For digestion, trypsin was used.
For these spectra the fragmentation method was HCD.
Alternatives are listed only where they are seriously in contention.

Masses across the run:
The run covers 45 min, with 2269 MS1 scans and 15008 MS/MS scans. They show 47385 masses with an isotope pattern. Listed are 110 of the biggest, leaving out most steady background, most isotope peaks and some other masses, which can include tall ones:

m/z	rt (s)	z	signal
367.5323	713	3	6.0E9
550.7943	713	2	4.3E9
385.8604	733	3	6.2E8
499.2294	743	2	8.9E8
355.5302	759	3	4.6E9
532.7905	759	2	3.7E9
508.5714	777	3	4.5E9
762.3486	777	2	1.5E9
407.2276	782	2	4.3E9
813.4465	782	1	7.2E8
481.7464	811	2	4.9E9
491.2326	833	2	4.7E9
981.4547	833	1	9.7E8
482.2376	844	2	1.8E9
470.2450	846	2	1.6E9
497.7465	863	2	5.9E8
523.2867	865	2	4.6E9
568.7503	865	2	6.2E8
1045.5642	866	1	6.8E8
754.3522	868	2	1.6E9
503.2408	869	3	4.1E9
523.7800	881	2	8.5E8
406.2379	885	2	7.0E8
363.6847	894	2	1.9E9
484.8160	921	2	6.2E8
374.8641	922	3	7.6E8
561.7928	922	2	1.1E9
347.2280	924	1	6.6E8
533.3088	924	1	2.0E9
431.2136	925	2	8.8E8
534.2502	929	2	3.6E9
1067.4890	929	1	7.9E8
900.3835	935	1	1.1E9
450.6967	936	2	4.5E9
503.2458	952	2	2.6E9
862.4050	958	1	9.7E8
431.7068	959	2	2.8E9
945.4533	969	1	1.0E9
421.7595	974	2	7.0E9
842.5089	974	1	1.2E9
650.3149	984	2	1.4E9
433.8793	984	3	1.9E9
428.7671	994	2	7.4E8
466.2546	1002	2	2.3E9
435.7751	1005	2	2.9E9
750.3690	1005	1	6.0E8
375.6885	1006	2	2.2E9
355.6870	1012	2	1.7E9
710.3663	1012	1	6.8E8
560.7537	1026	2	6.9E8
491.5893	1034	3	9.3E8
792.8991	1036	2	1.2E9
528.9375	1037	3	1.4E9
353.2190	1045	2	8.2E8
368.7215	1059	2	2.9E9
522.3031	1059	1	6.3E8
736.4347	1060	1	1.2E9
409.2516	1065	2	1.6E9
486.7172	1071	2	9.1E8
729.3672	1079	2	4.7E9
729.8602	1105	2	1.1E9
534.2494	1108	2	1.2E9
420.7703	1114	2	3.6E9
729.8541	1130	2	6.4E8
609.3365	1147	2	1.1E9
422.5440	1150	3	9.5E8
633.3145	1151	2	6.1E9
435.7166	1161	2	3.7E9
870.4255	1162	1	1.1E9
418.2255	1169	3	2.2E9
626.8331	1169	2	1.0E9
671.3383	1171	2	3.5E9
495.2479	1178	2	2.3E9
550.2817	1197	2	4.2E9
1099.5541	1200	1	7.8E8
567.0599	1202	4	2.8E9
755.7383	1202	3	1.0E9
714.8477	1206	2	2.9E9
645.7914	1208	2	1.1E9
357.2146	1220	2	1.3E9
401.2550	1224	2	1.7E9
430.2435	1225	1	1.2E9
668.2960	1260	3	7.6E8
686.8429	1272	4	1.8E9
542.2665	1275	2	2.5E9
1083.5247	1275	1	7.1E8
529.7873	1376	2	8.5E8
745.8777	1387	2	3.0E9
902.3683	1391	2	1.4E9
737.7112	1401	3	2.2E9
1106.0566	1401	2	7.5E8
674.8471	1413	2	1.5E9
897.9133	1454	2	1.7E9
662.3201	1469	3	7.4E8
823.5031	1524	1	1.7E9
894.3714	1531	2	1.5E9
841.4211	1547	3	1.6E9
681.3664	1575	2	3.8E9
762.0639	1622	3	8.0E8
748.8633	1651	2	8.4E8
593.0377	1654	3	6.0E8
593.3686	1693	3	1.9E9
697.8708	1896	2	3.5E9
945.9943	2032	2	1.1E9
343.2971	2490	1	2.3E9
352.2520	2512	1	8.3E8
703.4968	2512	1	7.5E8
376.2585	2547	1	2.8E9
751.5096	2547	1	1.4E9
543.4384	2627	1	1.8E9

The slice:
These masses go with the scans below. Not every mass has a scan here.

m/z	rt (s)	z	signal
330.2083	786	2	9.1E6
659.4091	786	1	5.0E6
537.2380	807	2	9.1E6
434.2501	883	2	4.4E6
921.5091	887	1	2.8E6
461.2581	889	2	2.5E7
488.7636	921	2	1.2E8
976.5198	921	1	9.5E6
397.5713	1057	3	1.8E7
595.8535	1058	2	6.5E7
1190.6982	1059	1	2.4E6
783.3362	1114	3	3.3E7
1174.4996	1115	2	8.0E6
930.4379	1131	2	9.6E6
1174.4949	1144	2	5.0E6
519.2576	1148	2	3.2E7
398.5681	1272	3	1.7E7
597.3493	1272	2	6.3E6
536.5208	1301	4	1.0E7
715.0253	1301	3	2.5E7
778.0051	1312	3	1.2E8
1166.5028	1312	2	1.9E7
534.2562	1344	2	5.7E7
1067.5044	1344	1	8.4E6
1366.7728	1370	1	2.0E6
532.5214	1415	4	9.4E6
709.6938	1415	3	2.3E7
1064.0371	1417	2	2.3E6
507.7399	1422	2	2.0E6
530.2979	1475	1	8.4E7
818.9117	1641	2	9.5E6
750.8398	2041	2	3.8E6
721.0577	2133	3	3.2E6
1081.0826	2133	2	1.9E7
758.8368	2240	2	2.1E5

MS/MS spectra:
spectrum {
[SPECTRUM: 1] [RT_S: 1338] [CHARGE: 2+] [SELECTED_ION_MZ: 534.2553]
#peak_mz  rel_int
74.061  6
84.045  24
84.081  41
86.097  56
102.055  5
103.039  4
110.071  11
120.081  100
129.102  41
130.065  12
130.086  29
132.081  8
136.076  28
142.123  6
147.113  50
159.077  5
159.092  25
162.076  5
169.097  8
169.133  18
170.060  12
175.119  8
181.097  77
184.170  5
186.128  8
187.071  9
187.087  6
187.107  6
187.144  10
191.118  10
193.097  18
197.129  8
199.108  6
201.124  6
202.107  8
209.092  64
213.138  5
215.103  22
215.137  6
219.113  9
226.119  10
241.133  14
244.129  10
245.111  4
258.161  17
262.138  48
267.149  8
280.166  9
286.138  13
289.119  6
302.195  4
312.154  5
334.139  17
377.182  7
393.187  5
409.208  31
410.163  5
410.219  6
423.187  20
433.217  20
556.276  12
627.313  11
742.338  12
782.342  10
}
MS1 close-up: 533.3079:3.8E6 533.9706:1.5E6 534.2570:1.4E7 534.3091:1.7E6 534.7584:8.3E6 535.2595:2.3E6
Peptide call: EPVDAFFDK (very high)
Assigned peaks: 84.045 is imm E-H2O; 84.081 is imm K-NH3; 102.055 is a1; 120.081 is imm F; 129.102 is y1-H2O; 130.086 is y1-NH3; 147.113 is y1; 199.108 is a2; 209.092 is b2-H2O; 244.129 is y2-H2O; 245.111 is y2-NH3; 262.138 is y2; 286.138 is internal VDA; 312.154 is internal PVD; 334.139 is internal DAF; 409.208 is y3; 423.187 is b4-H2O; 556.276 is y4; 627.313 is y5; 742.338 is y6

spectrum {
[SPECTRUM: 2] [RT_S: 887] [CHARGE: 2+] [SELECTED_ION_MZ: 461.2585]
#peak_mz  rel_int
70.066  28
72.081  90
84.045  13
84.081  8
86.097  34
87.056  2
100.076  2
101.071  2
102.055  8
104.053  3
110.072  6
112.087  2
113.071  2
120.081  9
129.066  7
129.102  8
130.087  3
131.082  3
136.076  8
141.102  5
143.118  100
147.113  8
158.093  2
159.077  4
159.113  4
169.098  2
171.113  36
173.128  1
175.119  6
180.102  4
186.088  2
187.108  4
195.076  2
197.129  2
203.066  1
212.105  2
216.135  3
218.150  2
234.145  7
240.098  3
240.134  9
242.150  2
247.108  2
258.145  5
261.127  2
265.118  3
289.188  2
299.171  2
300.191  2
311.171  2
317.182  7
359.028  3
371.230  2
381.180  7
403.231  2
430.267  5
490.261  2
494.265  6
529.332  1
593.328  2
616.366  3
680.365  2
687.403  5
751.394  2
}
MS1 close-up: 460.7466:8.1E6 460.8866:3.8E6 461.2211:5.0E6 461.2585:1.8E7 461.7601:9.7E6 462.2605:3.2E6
Peptide call: AVASVLM[+15.9949]SK (very high)
Assigned peaks: 72.081 is imm V; 84.081 is imm K-NH3; 86.097 is imm L/I; 104.053 is imm M; 129.102 is y1-H2O; 130.087 is y1-NH3; 131.082 is internal AS-CO; 143.118 is a2; 147.113 is y1; 159.077 is internal AS; 159.113 is internal SV-CO; 169.098 is internal SV-H2O; 171.113 is b2; 187.108 is internal SV; 216.135 is y2-H2O; 234.145 is y2; 240.134 is internal VAS-H2O; 242.150 is b3; 258.145 is internal VAS; 261.127 is internal LM[+15.9949]; 300.191 is internal SVL; 311.171 is b4-H2O; 317.182 is y3-CH4SO; 371.230 is internal ASVL; 381.180 is y3; 430.267 is y4-CH4SO; 494.265 is y4; 529.332 is y5-CH4SO; 593.328 is y5; 616.366 is y6-CH4SO; 680.365 is y6; 687.403 is y7-CH4SO

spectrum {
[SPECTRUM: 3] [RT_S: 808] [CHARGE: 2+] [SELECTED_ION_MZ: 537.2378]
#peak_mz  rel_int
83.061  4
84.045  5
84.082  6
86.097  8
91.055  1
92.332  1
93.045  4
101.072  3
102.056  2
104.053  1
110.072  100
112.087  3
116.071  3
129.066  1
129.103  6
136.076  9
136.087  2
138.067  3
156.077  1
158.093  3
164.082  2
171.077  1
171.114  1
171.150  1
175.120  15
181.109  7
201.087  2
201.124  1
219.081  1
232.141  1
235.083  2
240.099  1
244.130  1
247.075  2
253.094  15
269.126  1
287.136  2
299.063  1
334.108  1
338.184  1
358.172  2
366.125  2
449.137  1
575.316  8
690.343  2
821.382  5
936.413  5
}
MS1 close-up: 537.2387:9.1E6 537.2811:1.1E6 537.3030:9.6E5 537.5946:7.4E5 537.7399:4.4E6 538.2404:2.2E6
Peptide call: HDMDSLAER (very high)
Assigned peaks: 84.045 is imm E-H2O; 86.097 is imm L/I; 102.056 is imm E; 104.053 is imm M; 110.072 is imm H; 112.087 is imm R-NH3; 158.093 is y1-NH3; 175.120 is y1; 201.087 is internal AE; 201.124 is internal SL; 219.081 is internal DM-CO; 235.083 is b2-H2O; 247.075 is internal DM; 253.094 is b2; 287.136 is y2-NH3; 334.108 is internal MDS; 358.172 is y3-NH3; 366.125 is b3-H2O; 449.137 is internal DMDS; 575.316 is y5; 690.343 is y6; 821.382 is y7; 936.413 is y8

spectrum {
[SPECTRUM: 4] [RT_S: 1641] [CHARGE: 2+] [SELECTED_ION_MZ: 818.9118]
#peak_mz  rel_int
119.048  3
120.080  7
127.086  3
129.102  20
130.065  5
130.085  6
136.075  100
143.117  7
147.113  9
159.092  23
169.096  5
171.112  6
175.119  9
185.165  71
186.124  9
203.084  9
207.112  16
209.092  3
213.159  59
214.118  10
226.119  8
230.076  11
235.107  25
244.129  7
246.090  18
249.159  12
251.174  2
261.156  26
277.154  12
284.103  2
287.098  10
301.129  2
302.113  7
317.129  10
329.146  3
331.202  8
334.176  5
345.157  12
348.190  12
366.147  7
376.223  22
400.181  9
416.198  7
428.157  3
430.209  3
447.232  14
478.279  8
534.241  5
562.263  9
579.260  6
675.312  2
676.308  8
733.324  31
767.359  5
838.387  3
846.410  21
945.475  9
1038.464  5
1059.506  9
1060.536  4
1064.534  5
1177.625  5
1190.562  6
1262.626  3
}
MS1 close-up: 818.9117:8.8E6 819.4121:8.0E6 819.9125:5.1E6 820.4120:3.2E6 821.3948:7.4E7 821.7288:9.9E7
Peptide call: VLYAMNVLGNDWNK (very high)
Assigned peaks: 129.102 is y1-H2O; 130.085 is y1-NH3; 136.075 is imm Y; 143.117 is internal LG-CO; 147.113 is y1; 159.092 is imm W; 171.112 is internal LG; 185.165 is a2; 186.124 is internal NV-CO; 203.084 is internal AM; 207.112 is internal YA-CO; 213.159 is b2; 214.118 is internal NV; 230.076 is internal ND; 235.107 is internal YA; 244.129 is y2-NH3; 246.090 is internal MN; 249.159 is internal LY-CO; 261.156 is y2; 277.154 is internal LY; 287.098 is internal GND; 301.129 is internal WN; 302.113 is internal DW; 317.129 is internal AMN; 345.157 is internal MNV; 348.190 is internal LYA; 366.147 is internal YAM; 376.223 is b3; 400.181 is internal LGND; 416.198 is internal AMNV; 430.209 is y3-NH3; 447.232 is y3; 562.263 is y4; 675.312 is b6-NH3; 676.308 is y5; 733.324 is y6; 846.410 is y7; 945.475 is y8; 1190.562 is y10

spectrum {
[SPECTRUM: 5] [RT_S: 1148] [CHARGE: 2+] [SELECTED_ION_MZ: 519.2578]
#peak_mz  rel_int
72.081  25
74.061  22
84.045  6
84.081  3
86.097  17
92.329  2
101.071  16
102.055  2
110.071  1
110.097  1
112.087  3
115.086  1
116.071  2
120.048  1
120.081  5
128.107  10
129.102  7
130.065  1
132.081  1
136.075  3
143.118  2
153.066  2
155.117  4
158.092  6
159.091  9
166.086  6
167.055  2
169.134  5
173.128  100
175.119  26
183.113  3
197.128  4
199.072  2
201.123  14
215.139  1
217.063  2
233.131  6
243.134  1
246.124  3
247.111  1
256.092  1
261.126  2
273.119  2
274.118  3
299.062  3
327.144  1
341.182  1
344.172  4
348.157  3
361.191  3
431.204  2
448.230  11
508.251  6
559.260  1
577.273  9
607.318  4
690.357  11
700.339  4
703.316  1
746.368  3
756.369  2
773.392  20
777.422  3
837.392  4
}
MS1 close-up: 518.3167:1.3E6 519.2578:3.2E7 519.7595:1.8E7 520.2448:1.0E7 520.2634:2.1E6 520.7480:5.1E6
Peptide call: TVM[+15.9949]LESWR (very high)
Assigned peaks: 72.081 is imm V; 74.061 is a1; 84.045 is imm E-H2O; 86.097 is imm L/I; 102.055 is imm E; 112.087 is imm R-NH3; 158.092 is y1-NH3; 159.091 is imm W; 173.128 is a2; 175.119 is y1; 183.113 is b2-H2O; 201.123 is b2; 215.139 is internal LE-CO; 233.131 is internal M[+15.9949]L-CO; 243.134 is internal LE; 246.124 is internal SW-CO; 247.111 is internal VM[+15.9949]; 261.126 is internal M[+15.9949]L; 274.118 is internal SW; 344.172 is y2-NH3; 348.157 is b3; 431.204 is y3-NH3; 448.230 is y3; 559.260 is y4-H2O; 577.273 is y4; 690.357 is y5; 773.392 is y6-CH4SO; 837.392 is y6

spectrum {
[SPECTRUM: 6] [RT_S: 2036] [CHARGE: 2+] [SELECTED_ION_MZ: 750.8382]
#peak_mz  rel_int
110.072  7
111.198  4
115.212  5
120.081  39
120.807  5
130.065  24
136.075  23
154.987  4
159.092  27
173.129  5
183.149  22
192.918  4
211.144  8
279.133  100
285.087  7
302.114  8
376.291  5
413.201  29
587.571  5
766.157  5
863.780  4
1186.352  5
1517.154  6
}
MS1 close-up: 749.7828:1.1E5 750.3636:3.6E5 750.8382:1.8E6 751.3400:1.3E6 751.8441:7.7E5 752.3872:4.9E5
Peptide call: WDLPLSDMYTPY (low)
Assigned peaks: 136.075 is imm Y; 159.092 is imm W; 183.149 is internal LP-CO; 211.144 is internal LP; 279.133 is y2; 302.114 is b2; 413.201 is internal PLSD

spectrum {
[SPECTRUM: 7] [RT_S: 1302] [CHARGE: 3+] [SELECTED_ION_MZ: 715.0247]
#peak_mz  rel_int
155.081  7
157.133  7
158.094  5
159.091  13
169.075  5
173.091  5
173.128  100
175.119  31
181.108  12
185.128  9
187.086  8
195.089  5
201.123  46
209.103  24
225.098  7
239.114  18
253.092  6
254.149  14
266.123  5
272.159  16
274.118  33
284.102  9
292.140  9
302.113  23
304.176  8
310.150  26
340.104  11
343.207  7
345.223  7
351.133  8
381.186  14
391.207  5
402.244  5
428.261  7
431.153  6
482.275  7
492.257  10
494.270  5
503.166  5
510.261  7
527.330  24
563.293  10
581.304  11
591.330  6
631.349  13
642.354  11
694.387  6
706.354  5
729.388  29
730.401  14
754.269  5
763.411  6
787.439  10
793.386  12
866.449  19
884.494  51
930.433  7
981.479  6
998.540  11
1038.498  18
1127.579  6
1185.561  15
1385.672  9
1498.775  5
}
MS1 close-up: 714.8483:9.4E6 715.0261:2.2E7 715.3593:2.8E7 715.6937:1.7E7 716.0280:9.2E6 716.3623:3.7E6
Peptide call: TVATHALSIFGDHSDVM[+15.9949]AVR (very high)
Assigned peaks: 158.094 is y1-NH3; 173.128 is a2; 175.119 is y1; 201.123 is b2; 254.149 is b3-H2O; 272.159 is b3; 292.140 is internal ATH-H2O; 310.150 is internal ATH; 345.223 is y3; 381.186 is internal ATHA; 428.261 is y4-CH4SO; 482.275 is a5; 492.257 is y4; 510.261 is b5; 527.330 is y5-CH4SO; 563.293 is b6-H2O; 581.304 is b6; 591.330 is y5; 642.354 is y6-CH4SO; 694.387 is b7; 706.354 is y6; 729.388 is y7-CH4SO; 763.411 is b8-H2O; 793.386 is y7; 866.449 is y8-CH4SO; 981.479 is y9-CH4SO; 1038.498 is y10-CH4SO; 1185.561 is y11-CH4SO; 1385.672 is y13-CH4SO
Probably mixed in: DWENPGVTQLNR, charge 2, m/z 714.85; its peaks: 302.113 is b2; 402.244 is y3; 431.153 is b3; 631.349 is y5; 787.439 is y7; 884.494 is y8; 998.540 is y9; 1127.579 is y10

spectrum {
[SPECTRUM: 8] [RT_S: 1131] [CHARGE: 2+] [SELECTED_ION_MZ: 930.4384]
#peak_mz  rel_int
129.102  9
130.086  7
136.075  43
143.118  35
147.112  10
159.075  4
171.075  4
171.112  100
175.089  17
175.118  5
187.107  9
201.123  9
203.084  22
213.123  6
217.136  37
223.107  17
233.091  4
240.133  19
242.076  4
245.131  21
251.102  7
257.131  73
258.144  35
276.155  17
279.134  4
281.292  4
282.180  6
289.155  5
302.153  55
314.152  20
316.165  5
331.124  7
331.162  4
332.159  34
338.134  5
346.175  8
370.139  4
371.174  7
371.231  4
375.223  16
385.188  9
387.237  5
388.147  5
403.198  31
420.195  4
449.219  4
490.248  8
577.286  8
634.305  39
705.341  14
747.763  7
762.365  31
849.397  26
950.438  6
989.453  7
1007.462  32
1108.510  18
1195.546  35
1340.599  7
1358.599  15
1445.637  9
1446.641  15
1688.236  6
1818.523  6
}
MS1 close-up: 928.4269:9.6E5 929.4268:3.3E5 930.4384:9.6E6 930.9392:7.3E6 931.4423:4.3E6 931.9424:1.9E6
Peptide call: VAMLSYSTGTSGAGSDVEK (very high)
Assigned peaks: 129.102 is y1-H2O; 130.086 is y1-NH3; 136.075 is imm Y; 143.118 is a2; 147.112 is y1; 159.075 is internal TG; 171.112 is b2; 175.089 is internal AM-CO; 201.123 is internal LS; 203.084 is internal AM; 217.136 is internal ML-CO; 223.107 is internal SY-CO; 233.091 is internal SY-H2O; 245.131 is internal ML; 251.102 is internal SY; 258.144 is y2-H2O; 276.155 is y2; 302.153 is b3; 331.124 is internal AGSD; 338.134 is internal SYS; 375.223 is y3; 403.198 is internal AMLS; 490.248 is y4; 577.286 is y5; 634.305 is y6; 705.341 is y7; 762.365 is y8; 849.397 is y9; 950.438 is y10; 989.453 is y11-H2O; 1007.462 is y11; 1108.510 is y12; 1195.546 is y13; 1340.599 is y14-H2O; 1358.599 is y14; 1445.637 is y15; 1446.641 is y15 isotope

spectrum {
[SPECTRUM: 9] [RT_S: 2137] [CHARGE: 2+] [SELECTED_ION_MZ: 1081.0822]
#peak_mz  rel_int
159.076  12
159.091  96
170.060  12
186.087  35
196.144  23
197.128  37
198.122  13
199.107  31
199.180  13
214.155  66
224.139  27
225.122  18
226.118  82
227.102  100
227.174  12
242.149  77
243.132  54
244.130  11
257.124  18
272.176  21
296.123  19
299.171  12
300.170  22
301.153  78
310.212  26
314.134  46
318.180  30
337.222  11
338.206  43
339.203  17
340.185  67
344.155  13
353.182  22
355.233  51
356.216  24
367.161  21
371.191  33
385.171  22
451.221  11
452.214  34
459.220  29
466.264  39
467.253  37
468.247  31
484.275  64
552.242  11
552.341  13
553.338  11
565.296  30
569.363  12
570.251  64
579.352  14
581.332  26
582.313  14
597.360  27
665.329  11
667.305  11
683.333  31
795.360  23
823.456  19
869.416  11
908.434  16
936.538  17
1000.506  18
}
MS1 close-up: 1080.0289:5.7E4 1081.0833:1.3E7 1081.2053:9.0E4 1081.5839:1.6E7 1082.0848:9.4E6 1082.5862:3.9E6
Peptide call: QLIELPELPQPESAGQLWL (high)
Assigned peaks: 159.091 is imm W; 214.155 is a2; 224.139 is b2-H2O; 225.122 is b2-NH3; 242.149 is b2; 257.124 is internal AGQ; 296.123 is internal PES-H2O; 299.171 is internal GQL; 300.170 is y2-H2O; 314.134 is internal PES; 318.180 is y2; 337.222 is b3-H2O; 338.206 is b3-NH3; 339.203 is internal LPQ; 340.185 is internal ELP; 344.155 is internal SAGQ; 355.233 is b3; 356.216 is internal LIE; 385.171 is internal PESA; 452.214 is internal PQPE; 466.264 is b4-H2O; 467.253 is b4-NH3; 468.247 is internal ELPQ; 484.275 is b4; 565.296 is internal PELPQ; 569.363 is a5; 570.251 is internal PESAGQ; 579.352 is b5-H2O; 597.360 is b5; 823.456 is b7; 936.538 is b8; 1000.506 is y9

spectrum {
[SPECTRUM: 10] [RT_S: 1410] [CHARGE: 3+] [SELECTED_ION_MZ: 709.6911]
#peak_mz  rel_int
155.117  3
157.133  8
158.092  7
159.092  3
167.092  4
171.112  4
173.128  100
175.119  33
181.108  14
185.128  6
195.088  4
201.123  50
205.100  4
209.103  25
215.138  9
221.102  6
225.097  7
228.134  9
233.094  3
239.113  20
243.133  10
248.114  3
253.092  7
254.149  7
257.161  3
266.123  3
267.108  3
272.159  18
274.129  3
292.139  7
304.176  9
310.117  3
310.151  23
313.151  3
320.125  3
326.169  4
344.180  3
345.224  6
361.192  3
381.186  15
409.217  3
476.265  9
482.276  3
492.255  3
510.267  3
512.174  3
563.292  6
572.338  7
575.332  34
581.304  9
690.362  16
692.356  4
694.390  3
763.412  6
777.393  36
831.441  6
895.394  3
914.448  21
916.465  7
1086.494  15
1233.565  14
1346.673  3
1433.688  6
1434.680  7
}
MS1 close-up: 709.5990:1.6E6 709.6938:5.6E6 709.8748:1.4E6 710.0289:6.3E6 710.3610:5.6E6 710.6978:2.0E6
Compared with scan 7, this peptide measures about 16.00 Da lighter. The peaks in common include that scan's b2, b3, b5, b6, b7, y1 and y3. Moved by the same mass: that scan's y4 to 476.265, y5 to 575.332, y6 to 690.362, y7 to 777.393.
Peptide call: TVATHALSIFGDHSDVMAVR (very high)
Assigned peaks: 157.133 is internal AL-CO; 158.092 is y1-NH3; 171.112 is internal VA; 173.128 is a2; 175.119 is y1; 181.108 is internal HA-CO; 185.128 is internal AL; 201.123 is b2; 209.103 is internal HA; 221.102 is internal TH-H2O; 225.097 is internal HS; 239.113 is internal TH; 253.092 is internal DH; 254.149 is b3-H2O; 257.161 is y2-NH3; 272.159 is b3; 292.139 is internal ATH-H2O; 310.151 is internal ATH; 320.125 is internal FGD; 345.224 is y3; 381.186 is internal ATHA; 409.217 is internal VATH; 476.265 is y4; 482.276 is a5; 492.255 is b5-H2O; 510.267 is b5; 563.292 is b6-H2O; 575.332 is y5; 581.304 is b6; 690.362 is y6; 694.390 is b7; 763.412 is b8-H2O; 777.393 is y7; 914.448 is y8; 1086.494 is y10; 1233.565 is y11; 1433.688 is y13; 1434.680 is y13 isotope

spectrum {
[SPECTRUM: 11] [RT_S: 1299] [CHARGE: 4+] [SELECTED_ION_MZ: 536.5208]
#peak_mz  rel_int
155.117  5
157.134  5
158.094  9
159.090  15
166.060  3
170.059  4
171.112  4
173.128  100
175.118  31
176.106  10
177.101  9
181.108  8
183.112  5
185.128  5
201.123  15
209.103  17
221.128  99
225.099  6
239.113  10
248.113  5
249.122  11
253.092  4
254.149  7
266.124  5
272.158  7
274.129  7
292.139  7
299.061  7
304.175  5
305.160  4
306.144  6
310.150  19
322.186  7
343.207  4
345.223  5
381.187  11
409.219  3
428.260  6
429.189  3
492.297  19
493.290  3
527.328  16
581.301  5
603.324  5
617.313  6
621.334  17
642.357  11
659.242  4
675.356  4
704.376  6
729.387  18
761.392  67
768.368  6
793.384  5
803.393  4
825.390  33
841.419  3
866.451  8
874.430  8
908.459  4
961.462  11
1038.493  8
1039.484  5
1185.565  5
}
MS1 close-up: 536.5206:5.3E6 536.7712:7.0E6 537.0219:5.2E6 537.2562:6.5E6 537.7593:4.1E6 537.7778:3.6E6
Same neutral mass as scan 7, at another charge and at about the same time. Recurring here: that scan's b2, b3, b6, y1, y3 and y7.
Peptide call: TVATHALSIFGDHSDVM[+15.9949]AVR (high)
Assigned peaks: 158.094 is y1-NH3; 173.128 is a2; 175.118 is y1; 183.112 is b2-H2O; 201.123 is b2; 254.149 is b3-H2O; 272.158 is b3; 292.139 is internal ATH-H2O; 310.150 is internal ATH; 345.223 is y3; 381.187 is internal ATHA; 409.219 is internal VATH; 428.260 is y4-CH4SO; 527.328 is y5-CH4SO; 581.301 is b6; 642.357 is y6-CH4SO; 729.387 is y7-CH4SO; 793.384 is y7; 1038.493 is y10-CH4SO; 1185.565 is y11-CH4SO
Probably mixed in: TFGM[+15.9949]EGLFR, charge 2, m/z 537.26; its peaks: 249.122 is b2; 306.144 is b3; 322.186 is y2; 621.334 is y5; 768.368 is y6; 825.390 is y7

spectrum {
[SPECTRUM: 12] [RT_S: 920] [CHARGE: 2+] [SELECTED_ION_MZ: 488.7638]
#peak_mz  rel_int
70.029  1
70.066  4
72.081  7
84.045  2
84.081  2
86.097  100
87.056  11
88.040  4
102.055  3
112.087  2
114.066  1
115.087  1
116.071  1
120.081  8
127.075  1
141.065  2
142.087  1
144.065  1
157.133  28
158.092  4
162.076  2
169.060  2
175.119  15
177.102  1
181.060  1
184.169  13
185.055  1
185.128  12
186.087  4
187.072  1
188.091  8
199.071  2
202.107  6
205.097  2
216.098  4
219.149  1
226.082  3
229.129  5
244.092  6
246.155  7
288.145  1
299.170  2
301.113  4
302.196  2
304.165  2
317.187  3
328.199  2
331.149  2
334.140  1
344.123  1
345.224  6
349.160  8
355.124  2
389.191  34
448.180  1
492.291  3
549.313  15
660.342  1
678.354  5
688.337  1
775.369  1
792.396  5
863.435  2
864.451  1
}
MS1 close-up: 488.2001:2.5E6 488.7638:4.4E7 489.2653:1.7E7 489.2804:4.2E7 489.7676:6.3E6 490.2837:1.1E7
Peptide call: LANEGFVAR (very high)
Assigned peaks: 72.081 is imm V; 84.045 is imm E-H2O; 86.097 is imm L/I; 87.056 is imm N; 102.055 is imm E; 112.087 is imm R-NH3; 120.081 is imm F; 157.133 is a2; 158.092 is y1-NH3; 169.060 is internal EG-H2O; 175.119 is y1; 177.102 is internal GF-CO; 185.128 is b2; 186.087 is internal AN; 187.072 is internal EG; 205.097 is internal GF; 216.098 is internal NE-CO; 226.082 is internal NE-H2O; 229.129 is y2-NH3; 244.092 is internal NE; 246.155 is y2; 299.170 is b3; 301.113 is internal NEG; 304.165 is internal GFV; 328.199 is y3-NH3; 334.140 is internal EGF; 345.224 is y3; 448.180 is internal NEGF; 492.291 is y4; 549.313 is y5; 660.342 is y6-H2O; 678.354 is y6; 775.369 is y7-NH3; 792.396 is y7; 863.435 is y8

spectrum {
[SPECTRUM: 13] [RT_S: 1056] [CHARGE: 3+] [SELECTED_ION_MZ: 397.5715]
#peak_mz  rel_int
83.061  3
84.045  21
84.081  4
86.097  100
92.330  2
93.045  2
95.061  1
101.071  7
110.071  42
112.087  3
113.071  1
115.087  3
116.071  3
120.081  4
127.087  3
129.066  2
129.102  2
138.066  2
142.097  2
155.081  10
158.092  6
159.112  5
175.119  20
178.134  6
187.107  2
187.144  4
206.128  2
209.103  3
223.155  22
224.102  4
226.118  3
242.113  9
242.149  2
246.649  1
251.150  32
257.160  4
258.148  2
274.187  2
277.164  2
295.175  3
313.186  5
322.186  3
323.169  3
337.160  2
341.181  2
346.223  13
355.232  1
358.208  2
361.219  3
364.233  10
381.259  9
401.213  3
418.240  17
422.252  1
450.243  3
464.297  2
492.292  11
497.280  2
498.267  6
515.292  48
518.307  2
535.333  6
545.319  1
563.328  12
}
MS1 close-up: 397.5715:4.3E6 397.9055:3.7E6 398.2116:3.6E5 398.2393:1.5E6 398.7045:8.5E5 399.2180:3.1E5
Peptide call: HLLQALPGSVR (very high)
Assigned peaks: 84.045 is imm Q-NH3; 86.097 is imm L/I; 101.071 is imm Q; 110.071 is imm H; 112.087 is imm R-NH3; 127.087 is internal PG-CO; 155.081 is internal PG; 158.092 is y1-NH3; 159.112 is internal SV-CO; 175.119 is y1; 187.107 is internal SV; 223.155 is a2; 224.102 is internal PGS-H2O; 242.113 is internal PGS; 242.149 is internal LQ; 246.649 is b4 2+; 251.150 is b2; 257.160 is y2-NH3; 258.148 is y5 2+; 274.187 is y2; 313.186 is internal LQA; 341.181 is internal PGSV; 346.223 is b3-H2O; 355.232 is internal LLQ; 361.219 is y3; 364.233 is b3; 401.213 is y4-NH3; 418.240 is y4; 464.297 is a4; 492.292 is b4; 497.280 is y5-H2O; 498.267 is y5-NH3; 515.292 is y5; 535.333 is a5; 545.319 is b5-H2O; 563.328 is b5

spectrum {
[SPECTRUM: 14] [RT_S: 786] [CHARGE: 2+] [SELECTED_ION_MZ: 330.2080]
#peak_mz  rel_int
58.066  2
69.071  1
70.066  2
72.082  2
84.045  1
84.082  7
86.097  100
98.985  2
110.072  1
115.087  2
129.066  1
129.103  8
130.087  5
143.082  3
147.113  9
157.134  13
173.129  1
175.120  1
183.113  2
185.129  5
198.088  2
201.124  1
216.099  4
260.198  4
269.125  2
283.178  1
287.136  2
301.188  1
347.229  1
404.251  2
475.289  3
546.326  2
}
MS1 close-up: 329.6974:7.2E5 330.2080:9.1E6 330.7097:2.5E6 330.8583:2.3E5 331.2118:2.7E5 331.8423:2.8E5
Peptide call: LAAGSLK (very high)
Assigned peaks: 84.082 is imm K-NH3; 86.097 is imm L/I; 115.087 is internal AA-CO; 129.066 is internal AG; 129.103 is y1-H2O; 130.087 is y1-NH3; 143.082 is internal AA; 147.113 is y1; 157.134 is a2; 173.129 is internal SL-CO; 183.113 is internal SL-H2O; 185.129 is b2; 198.088 is internal AGS-H2O; 201.124 is internal SL; 216.099 is internal AGS; 260.198 is y2; 287.136 is internal AAGS; 347.229 is y3; 404.251 is y4; 475.289 is y5; 546.326 is y6

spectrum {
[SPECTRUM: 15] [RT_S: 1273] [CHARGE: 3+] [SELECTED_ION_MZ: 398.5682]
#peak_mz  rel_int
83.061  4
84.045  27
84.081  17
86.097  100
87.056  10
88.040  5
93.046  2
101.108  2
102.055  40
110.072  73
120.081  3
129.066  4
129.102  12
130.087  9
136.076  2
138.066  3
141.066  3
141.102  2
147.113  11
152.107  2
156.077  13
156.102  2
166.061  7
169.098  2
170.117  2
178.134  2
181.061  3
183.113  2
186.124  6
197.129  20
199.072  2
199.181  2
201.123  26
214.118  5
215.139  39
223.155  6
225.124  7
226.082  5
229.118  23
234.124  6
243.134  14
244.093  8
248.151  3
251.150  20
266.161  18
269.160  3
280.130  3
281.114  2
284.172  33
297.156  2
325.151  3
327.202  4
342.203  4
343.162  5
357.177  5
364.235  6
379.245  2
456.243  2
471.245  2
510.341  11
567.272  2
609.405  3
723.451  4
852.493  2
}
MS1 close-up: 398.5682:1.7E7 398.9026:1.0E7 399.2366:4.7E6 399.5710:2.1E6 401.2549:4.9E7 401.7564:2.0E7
Peptide call: VELENVLLHK (very high)
Assigned peaks: 84.045 is imm E-H2O; 84.081 is imm K-NH3; 86.097 is imm L/I; 87.056 is imm N; 101.108 is imm K; 102.055 is imm E; 110.072 is imm H; 129.102 is y1-H2O; 130.087 is y1-NH3; 147.113 is y1; 186.124 is internal NV-CO; 201.123 is a2; 214.118 is internal NV; 215.139 is internal EL-CO; 223.155 is internal LH-CO; 225.124 is internal EL-H2O; 226.082 is internal EN-H2O; 229.118 is b2; 243.134 is internal EL; 244.093 is internal EN; 251.150 is internal LH; 266.161 is y2-H2O; 284.172 is y2; 325.151 is internal ENV-H2O; 327.202 is internal NVL; 342.203 is b3; 343.162 is internal ENV; 357.177 is internal LEN; 364.235 is internal LLH; 379.245 is y3-H2O; 456.243 is internal LENV; 471.245 is b4; 510.341 is y4; 567.272 is b5-H2O; 609.405 is y5; 723.451 is y6; 852.493 is y7

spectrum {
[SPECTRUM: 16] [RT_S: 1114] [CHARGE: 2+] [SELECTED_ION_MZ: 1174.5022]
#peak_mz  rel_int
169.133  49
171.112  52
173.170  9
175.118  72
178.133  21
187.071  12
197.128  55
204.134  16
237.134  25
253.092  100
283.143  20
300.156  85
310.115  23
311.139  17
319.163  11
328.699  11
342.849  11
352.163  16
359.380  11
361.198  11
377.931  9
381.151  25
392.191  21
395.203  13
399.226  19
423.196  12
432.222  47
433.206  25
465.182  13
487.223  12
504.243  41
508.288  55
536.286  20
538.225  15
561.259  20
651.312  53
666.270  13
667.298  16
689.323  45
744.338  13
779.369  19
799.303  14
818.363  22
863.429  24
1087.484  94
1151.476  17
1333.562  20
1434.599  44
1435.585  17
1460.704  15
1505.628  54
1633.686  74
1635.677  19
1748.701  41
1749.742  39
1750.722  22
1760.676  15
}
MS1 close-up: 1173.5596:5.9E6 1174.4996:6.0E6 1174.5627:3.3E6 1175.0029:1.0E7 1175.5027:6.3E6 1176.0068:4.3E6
Peptide call: IGEVHDGAATMDWM[+15.9949]EQEQER (high); IGEVHDGAATM[+15.9949]DWMEQEQER (very low)
The doubt is over which residue is modified.
Assigned peaks for the leading candidate: 171.112 is b2; 175.118 is y1; 300.156 is b3; 310.115 is internal HDG; 352.163 is internal VHD; 381.151 is internal HDGA; 399.226 is b4; 423.196 is internal GEVH; 432.222 is y3; 508.288 is a5; 536.286 is b5; 561.259 is y4; 651.312 is b6; 689.323 is y5; 779.369 is b8; 818.363 is y6; 1087.484 is y8-CH4SO; 1151.476 is y8; 1434.599 is y11-CH4SO; 1505.628 is y12-CH4SO; 1633.686 is y14-CH4SO

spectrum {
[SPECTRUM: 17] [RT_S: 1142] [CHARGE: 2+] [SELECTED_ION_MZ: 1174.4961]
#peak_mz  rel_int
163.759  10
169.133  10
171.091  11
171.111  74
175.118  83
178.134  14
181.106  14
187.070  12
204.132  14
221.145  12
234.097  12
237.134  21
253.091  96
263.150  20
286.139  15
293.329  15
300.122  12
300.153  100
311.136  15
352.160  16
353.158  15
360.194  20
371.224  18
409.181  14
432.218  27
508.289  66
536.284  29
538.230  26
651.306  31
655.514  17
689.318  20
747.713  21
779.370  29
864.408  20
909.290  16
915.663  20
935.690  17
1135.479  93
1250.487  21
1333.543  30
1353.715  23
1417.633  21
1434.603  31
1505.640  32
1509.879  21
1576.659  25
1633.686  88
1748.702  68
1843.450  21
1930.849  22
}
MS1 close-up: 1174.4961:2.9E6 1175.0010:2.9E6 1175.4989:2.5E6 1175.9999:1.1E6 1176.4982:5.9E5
Same precursor as scan 16 and at about the same time. A modification may sit on another residue here, which would move the fragments between the two sites. The peaks in common include scan 16's b2, b3, b5, b6, b8, y1, y3 and y5.
Peptide call: IGEVHDGAATM[+15.9949]DWMEQEQER (very high)
Assigned peaks: 171.111 is b2; 175.118 is y1; 286.139 is internal GEV; 300.153 is b3; 352.160 is internal VHD; 409.181 is internal VHDG; 432.218 is y3; 508.289 is a5; 536.284 is b5; 651.306 is b6; 689.318 is y5; 779.370 is b8; 1135.479 is y8; 1333.543 is y10-CH4SO; 1576.659 is y13-CH4SO; 1633.686 is y14-CH4SO; 1748.702 is y15-CH4SO

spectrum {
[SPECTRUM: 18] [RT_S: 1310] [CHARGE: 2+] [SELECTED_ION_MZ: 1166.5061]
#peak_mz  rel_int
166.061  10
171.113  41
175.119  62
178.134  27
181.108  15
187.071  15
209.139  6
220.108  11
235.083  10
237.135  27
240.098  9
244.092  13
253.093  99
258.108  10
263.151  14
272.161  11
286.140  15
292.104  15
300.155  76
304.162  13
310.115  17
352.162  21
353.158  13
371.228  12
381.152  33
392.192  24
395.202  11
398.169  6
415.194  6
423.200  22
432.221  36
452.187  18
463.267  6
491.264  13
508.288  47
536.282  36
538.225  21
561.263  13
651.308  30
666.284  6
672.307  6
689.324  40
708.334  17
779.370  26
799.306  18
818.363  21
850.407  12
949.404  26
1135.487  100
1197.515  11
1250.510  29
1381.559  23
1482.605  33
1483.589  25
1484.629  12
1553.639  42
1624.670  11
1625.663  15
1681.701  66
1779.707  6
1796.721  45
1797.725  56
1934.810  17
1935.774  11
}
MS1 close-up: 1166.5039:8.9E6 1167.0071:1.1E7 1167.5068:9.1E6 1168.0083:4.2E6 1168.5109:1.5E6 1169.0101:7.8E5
Relative to scan 17, this peptide measures about 15.98 Da lighter. Shared peaks include scan 17's b3, b5, b6, b8, y1, y3, y5 and y8.
Peptide call: IGEVHDGAATMDWMEQEQER (very high)
Assigned peaks: 171.113 is b2; 175.119 is y1; 187.071 is internal GE; 209.139 is internal VH-CO; 237.135 is internal VH; 240.098 is internal EQ-H2O; 244.092 is internal DGA; 253.093 is internal HD; 258.108 is internal EQ; 272.161 is a3; 286.140 is internal GEV; 300.155 is b3; 304.162 is y2; 310.115 is internal HDG; 352.162 is internal VHD; 381.152 is internal HDGA; 415.194 is y3-NH3; 423.200 is internal GEVH; 432.221 is y3; 508.288 is a5; 536.282 is b5; 561.263 is y4; 651.308 is b6; 689.324 is y5; 708.334 is b7; 779.370 is b8; 818.363 is y6; 850.407 is b9; 949.404 is y7; 1135.487 is y8; 1197.515 is b12; 1250.510 is y9; 1381.559 is y10; 1482.605 is y11; 1553.639 is y12; 1624.670 is y13; 1625.663 is b15-H2O; 1681.701 is y14; 1779.707 is y15-NH3; 1796.721 is y15; 1797.725 is y15 isotope

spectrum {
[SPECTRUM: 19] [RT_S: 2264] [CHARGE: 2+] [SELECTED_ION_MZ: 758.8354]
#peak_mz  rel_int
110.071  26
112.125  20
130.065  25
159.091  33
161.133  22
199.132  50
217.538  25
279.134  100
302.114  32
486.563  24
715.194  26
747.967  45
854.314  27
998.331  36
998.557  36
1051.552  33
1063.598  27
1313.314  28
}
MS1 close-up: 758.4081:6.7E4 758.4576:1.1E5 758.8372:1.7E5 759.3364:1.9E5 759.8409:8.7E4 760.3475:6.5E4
Peptide call: WDLPLSDM[+15.9949]YTPY (low)
Assigned peaks: 159.091 is imm W; 279.134 is y2; 302.114 is b2

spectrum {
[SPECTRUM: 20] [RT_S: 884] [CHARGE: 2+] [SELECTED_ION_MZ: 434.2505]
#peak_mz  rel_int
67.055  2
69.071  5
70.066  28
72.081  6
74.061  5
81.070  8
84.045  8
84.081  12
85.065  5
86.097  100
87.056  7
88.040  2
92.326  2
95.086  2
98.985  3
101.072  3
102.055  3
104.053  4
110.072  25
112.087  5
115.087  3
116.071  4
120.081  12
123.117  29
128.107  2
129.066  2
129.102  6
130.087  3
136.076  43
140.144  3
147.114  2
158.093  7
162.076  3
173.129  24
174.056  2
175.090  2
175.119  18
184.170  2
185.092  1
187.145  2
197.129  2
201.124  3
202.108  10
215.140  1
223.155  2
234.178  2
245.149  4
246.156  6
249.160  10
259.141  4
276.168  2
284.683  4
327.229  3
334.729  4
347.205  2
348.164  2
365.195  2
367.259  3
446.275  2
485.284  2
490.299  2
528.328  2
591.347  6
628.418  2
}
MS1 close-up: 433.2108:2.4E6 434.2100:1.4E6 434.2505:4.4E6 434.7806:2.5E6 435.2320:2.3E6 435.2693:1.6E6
Peptide call: IYTTITR (high)
Assigned peaks: 74.061 is imm T; 86.097 is imm L/I; 112.087 is imm R-NH3; 136.076 is imm Y; 158.093 is y1-NH3; 175.119 is y1; 249.160 is a2; 259.141 is b2-H2O; 276.168 is y2; 490.299 is y4; 591.347 is y5

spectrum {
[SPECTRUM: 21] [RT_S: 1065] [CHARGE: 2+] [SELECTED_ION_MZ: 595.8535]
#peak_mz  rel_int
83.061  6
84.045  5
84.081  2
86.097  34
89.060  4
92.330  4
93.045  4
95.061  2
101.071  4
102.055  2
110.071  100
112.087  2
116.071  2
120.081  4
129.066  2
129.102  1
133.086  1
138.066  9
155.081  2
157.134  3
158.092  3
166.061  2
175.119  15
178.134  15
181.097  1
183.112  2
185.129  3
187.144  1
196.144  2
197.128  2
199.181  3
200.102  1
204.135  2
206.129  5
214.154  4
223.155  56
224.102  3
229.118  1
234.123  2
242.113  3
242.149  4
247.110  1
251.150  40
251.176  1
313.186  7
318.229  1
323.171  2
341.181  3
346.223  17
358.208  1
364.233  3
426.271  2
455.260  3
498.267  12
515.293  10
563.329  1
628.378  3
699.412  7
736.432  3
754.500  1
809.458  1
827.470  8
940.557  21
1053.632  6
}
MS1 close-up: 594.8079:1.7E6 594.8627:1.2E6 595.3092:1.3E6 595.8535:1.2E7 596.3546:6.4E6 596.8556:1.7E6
Same neutral mass as scan 13, at another charge and at about the same time. Shared peaks include that scan's b2, b3, b5, y1 and y5.
Peptide call: HLLQALPGSVR (very high)
Assigned peaks: 84.045 is imm Q-NH3; 86.097 is imm L/I; 101.071 is imm Q; 110.071 is imm H; 112.087 is imm R-NH3; 155.081 is internal PG; 157.134 is internal AL-CO; 158.092 is y1-NH3; 175.119 is y1; 185.129 is internal AL; 200.102 is internal QA; 214.154 is internal LQ-CO; 223.155 is a2; 224.102 is internal PGS-H2O; 242.113 is internal PGS; 242.149 is internal LQ; 251.150 is b2; 313.186 is internal LQA; 341.181 is internal PGSV; 346.223 is b3-H2O; 364.233 is b3; 426.271 is internal LLQA; 498.267 is y5-NH3; 515.293 is y5; 563.329 is b5; 628.378 is y6; 699.412 is y7; 809.458 is y8-H2O; 827.470 is y8; 940.557 is y9; 1053.632 is y10

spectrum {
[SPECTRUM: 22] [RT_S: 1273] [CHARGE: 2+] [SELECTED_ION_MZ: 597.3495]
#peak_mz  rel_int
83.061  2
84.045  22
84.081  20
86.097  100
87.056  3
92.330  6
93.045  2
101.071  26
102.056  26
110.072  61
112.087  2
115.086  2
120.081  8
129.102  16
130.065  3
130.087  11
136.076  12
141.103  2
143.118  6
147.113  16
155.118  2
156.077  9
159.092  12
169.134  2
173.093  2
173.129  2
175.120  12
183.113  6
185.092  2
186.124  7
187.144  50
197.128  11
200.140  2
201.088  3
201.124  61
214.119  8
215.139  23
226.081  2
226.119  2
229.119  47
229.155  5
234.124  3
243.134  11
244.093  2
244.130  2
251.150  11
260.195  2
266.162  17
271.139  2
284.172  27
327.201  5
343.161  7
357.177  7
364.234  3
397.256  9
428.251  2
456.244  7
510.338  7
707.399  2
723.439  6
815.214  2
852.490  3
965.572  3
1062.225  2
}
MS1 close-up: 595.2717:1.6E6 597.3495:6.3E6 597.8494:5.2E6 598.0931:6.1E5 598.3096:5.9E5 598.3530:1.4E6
Same neutral mass as scan 15, in a different charge state and at about the same time. The peaks in common include scan 15's b2, y1, y2, y4, y6 and y7.
Peptide call: VELENVLLHK (very high)
Assigned peaks: 84.045 is imm E-H2O; 84.081 is imm K-NH3; 86.097 is imm L/I; 87.056 is imm N; 102.056 is imm E; 110.072 is imm H; 129.102 is y1-H2O; 130.087 is y1-NH3; 147.113 is y1; 186.124 is internal NV-CO; 201.124 is a2; 214.119 is internal NV; 215.139 is internal EL-CO; 226.081 is internal EN-H2O; 229.119 is b2; 243.134 is internal EL; 244.093 is internal EN; 251.150 is internal LH; 266.162 is y2-H2O; 284.172 is y2; 327.201 is internal NVL; 343.161 is internal ENV; 357.177 is internal LEN; 364.234 is internal LLH; 397.256 is y3; 456.244 is internal LENV; 510.338 is y4; 723.439 is y6; 852.490 is y7; 965.572 is y8

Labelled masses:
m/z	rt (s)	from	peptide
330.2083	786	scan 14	LAAGSLK
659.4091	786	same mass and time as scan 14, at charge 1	LAAGSLK
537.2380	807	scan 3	HDMDSLAER
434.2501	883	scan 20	IYTTITR
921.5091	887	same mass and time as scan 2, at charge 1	AVASVLM[+15.9949]SK
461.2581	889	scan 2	AVASVLM[+15.9949]SK
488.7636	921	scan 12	LANEGFVAR
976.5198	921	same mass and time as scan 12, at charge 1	LANEGFVAR
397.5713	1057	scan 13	HLLQALPGSVR
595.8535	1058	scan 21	HLLQALPGSVR
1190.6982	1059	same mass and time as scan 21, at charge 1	HLLQALPGSVR
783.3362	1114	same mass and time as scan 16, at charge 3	IGEVHDGAATMDWM[+15.9949]EQEQER (site uncertain)
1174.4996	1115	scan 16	IGEVHDGAATMDWM[+15.9949]EQEQER (site uncertain)
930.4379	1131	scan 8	VAMLSYSTGTSGAGSDVEK
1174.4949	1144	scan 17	IGEVHDGAATM[+15.9949]DWMEQEQER
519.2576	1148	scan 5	TVM[+15.9949]LESWR
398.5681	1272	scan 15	VELENVLLHK
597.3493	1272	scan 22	VELENVLLHK
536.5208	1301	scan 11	TVATHALSIFGDHSDVM[+15.9949]AVR
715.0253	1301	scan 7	TVATHALSIFGDHSDVM[+15.9949]AVR
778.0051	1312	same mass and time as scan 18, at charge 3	IGEVHDGAATMDWMEQEQER
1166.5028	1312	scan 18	IGEVHDGAATMDWMEQEQER
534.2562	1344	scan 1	EPVDAFFDK
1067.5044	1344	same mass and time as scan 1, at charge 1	EPVDAFFDK
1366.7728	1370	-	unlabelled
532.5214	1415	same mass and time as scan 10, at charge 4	TVATHALSIFGDHSDVMAVR
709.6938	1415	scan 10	TVATHALSIFGDHSDVMAVR
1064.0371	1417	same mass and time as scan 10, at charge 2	TVATHALSIFGDHSDVMAVR
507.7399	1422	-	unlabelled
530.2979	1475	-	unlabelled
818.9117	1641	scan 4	VLYAMNVLGNDWNK
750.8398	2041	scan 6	WDLPLSDMYTPY (uncertain)
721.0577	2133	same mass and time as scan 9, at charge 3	QLIELPELPQPESAGQLWL
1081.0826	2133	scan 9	QLIELPELPQPESAGQLWL
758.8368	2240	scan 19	WDLPLSDM[+15.9949]YTPY (uncertain)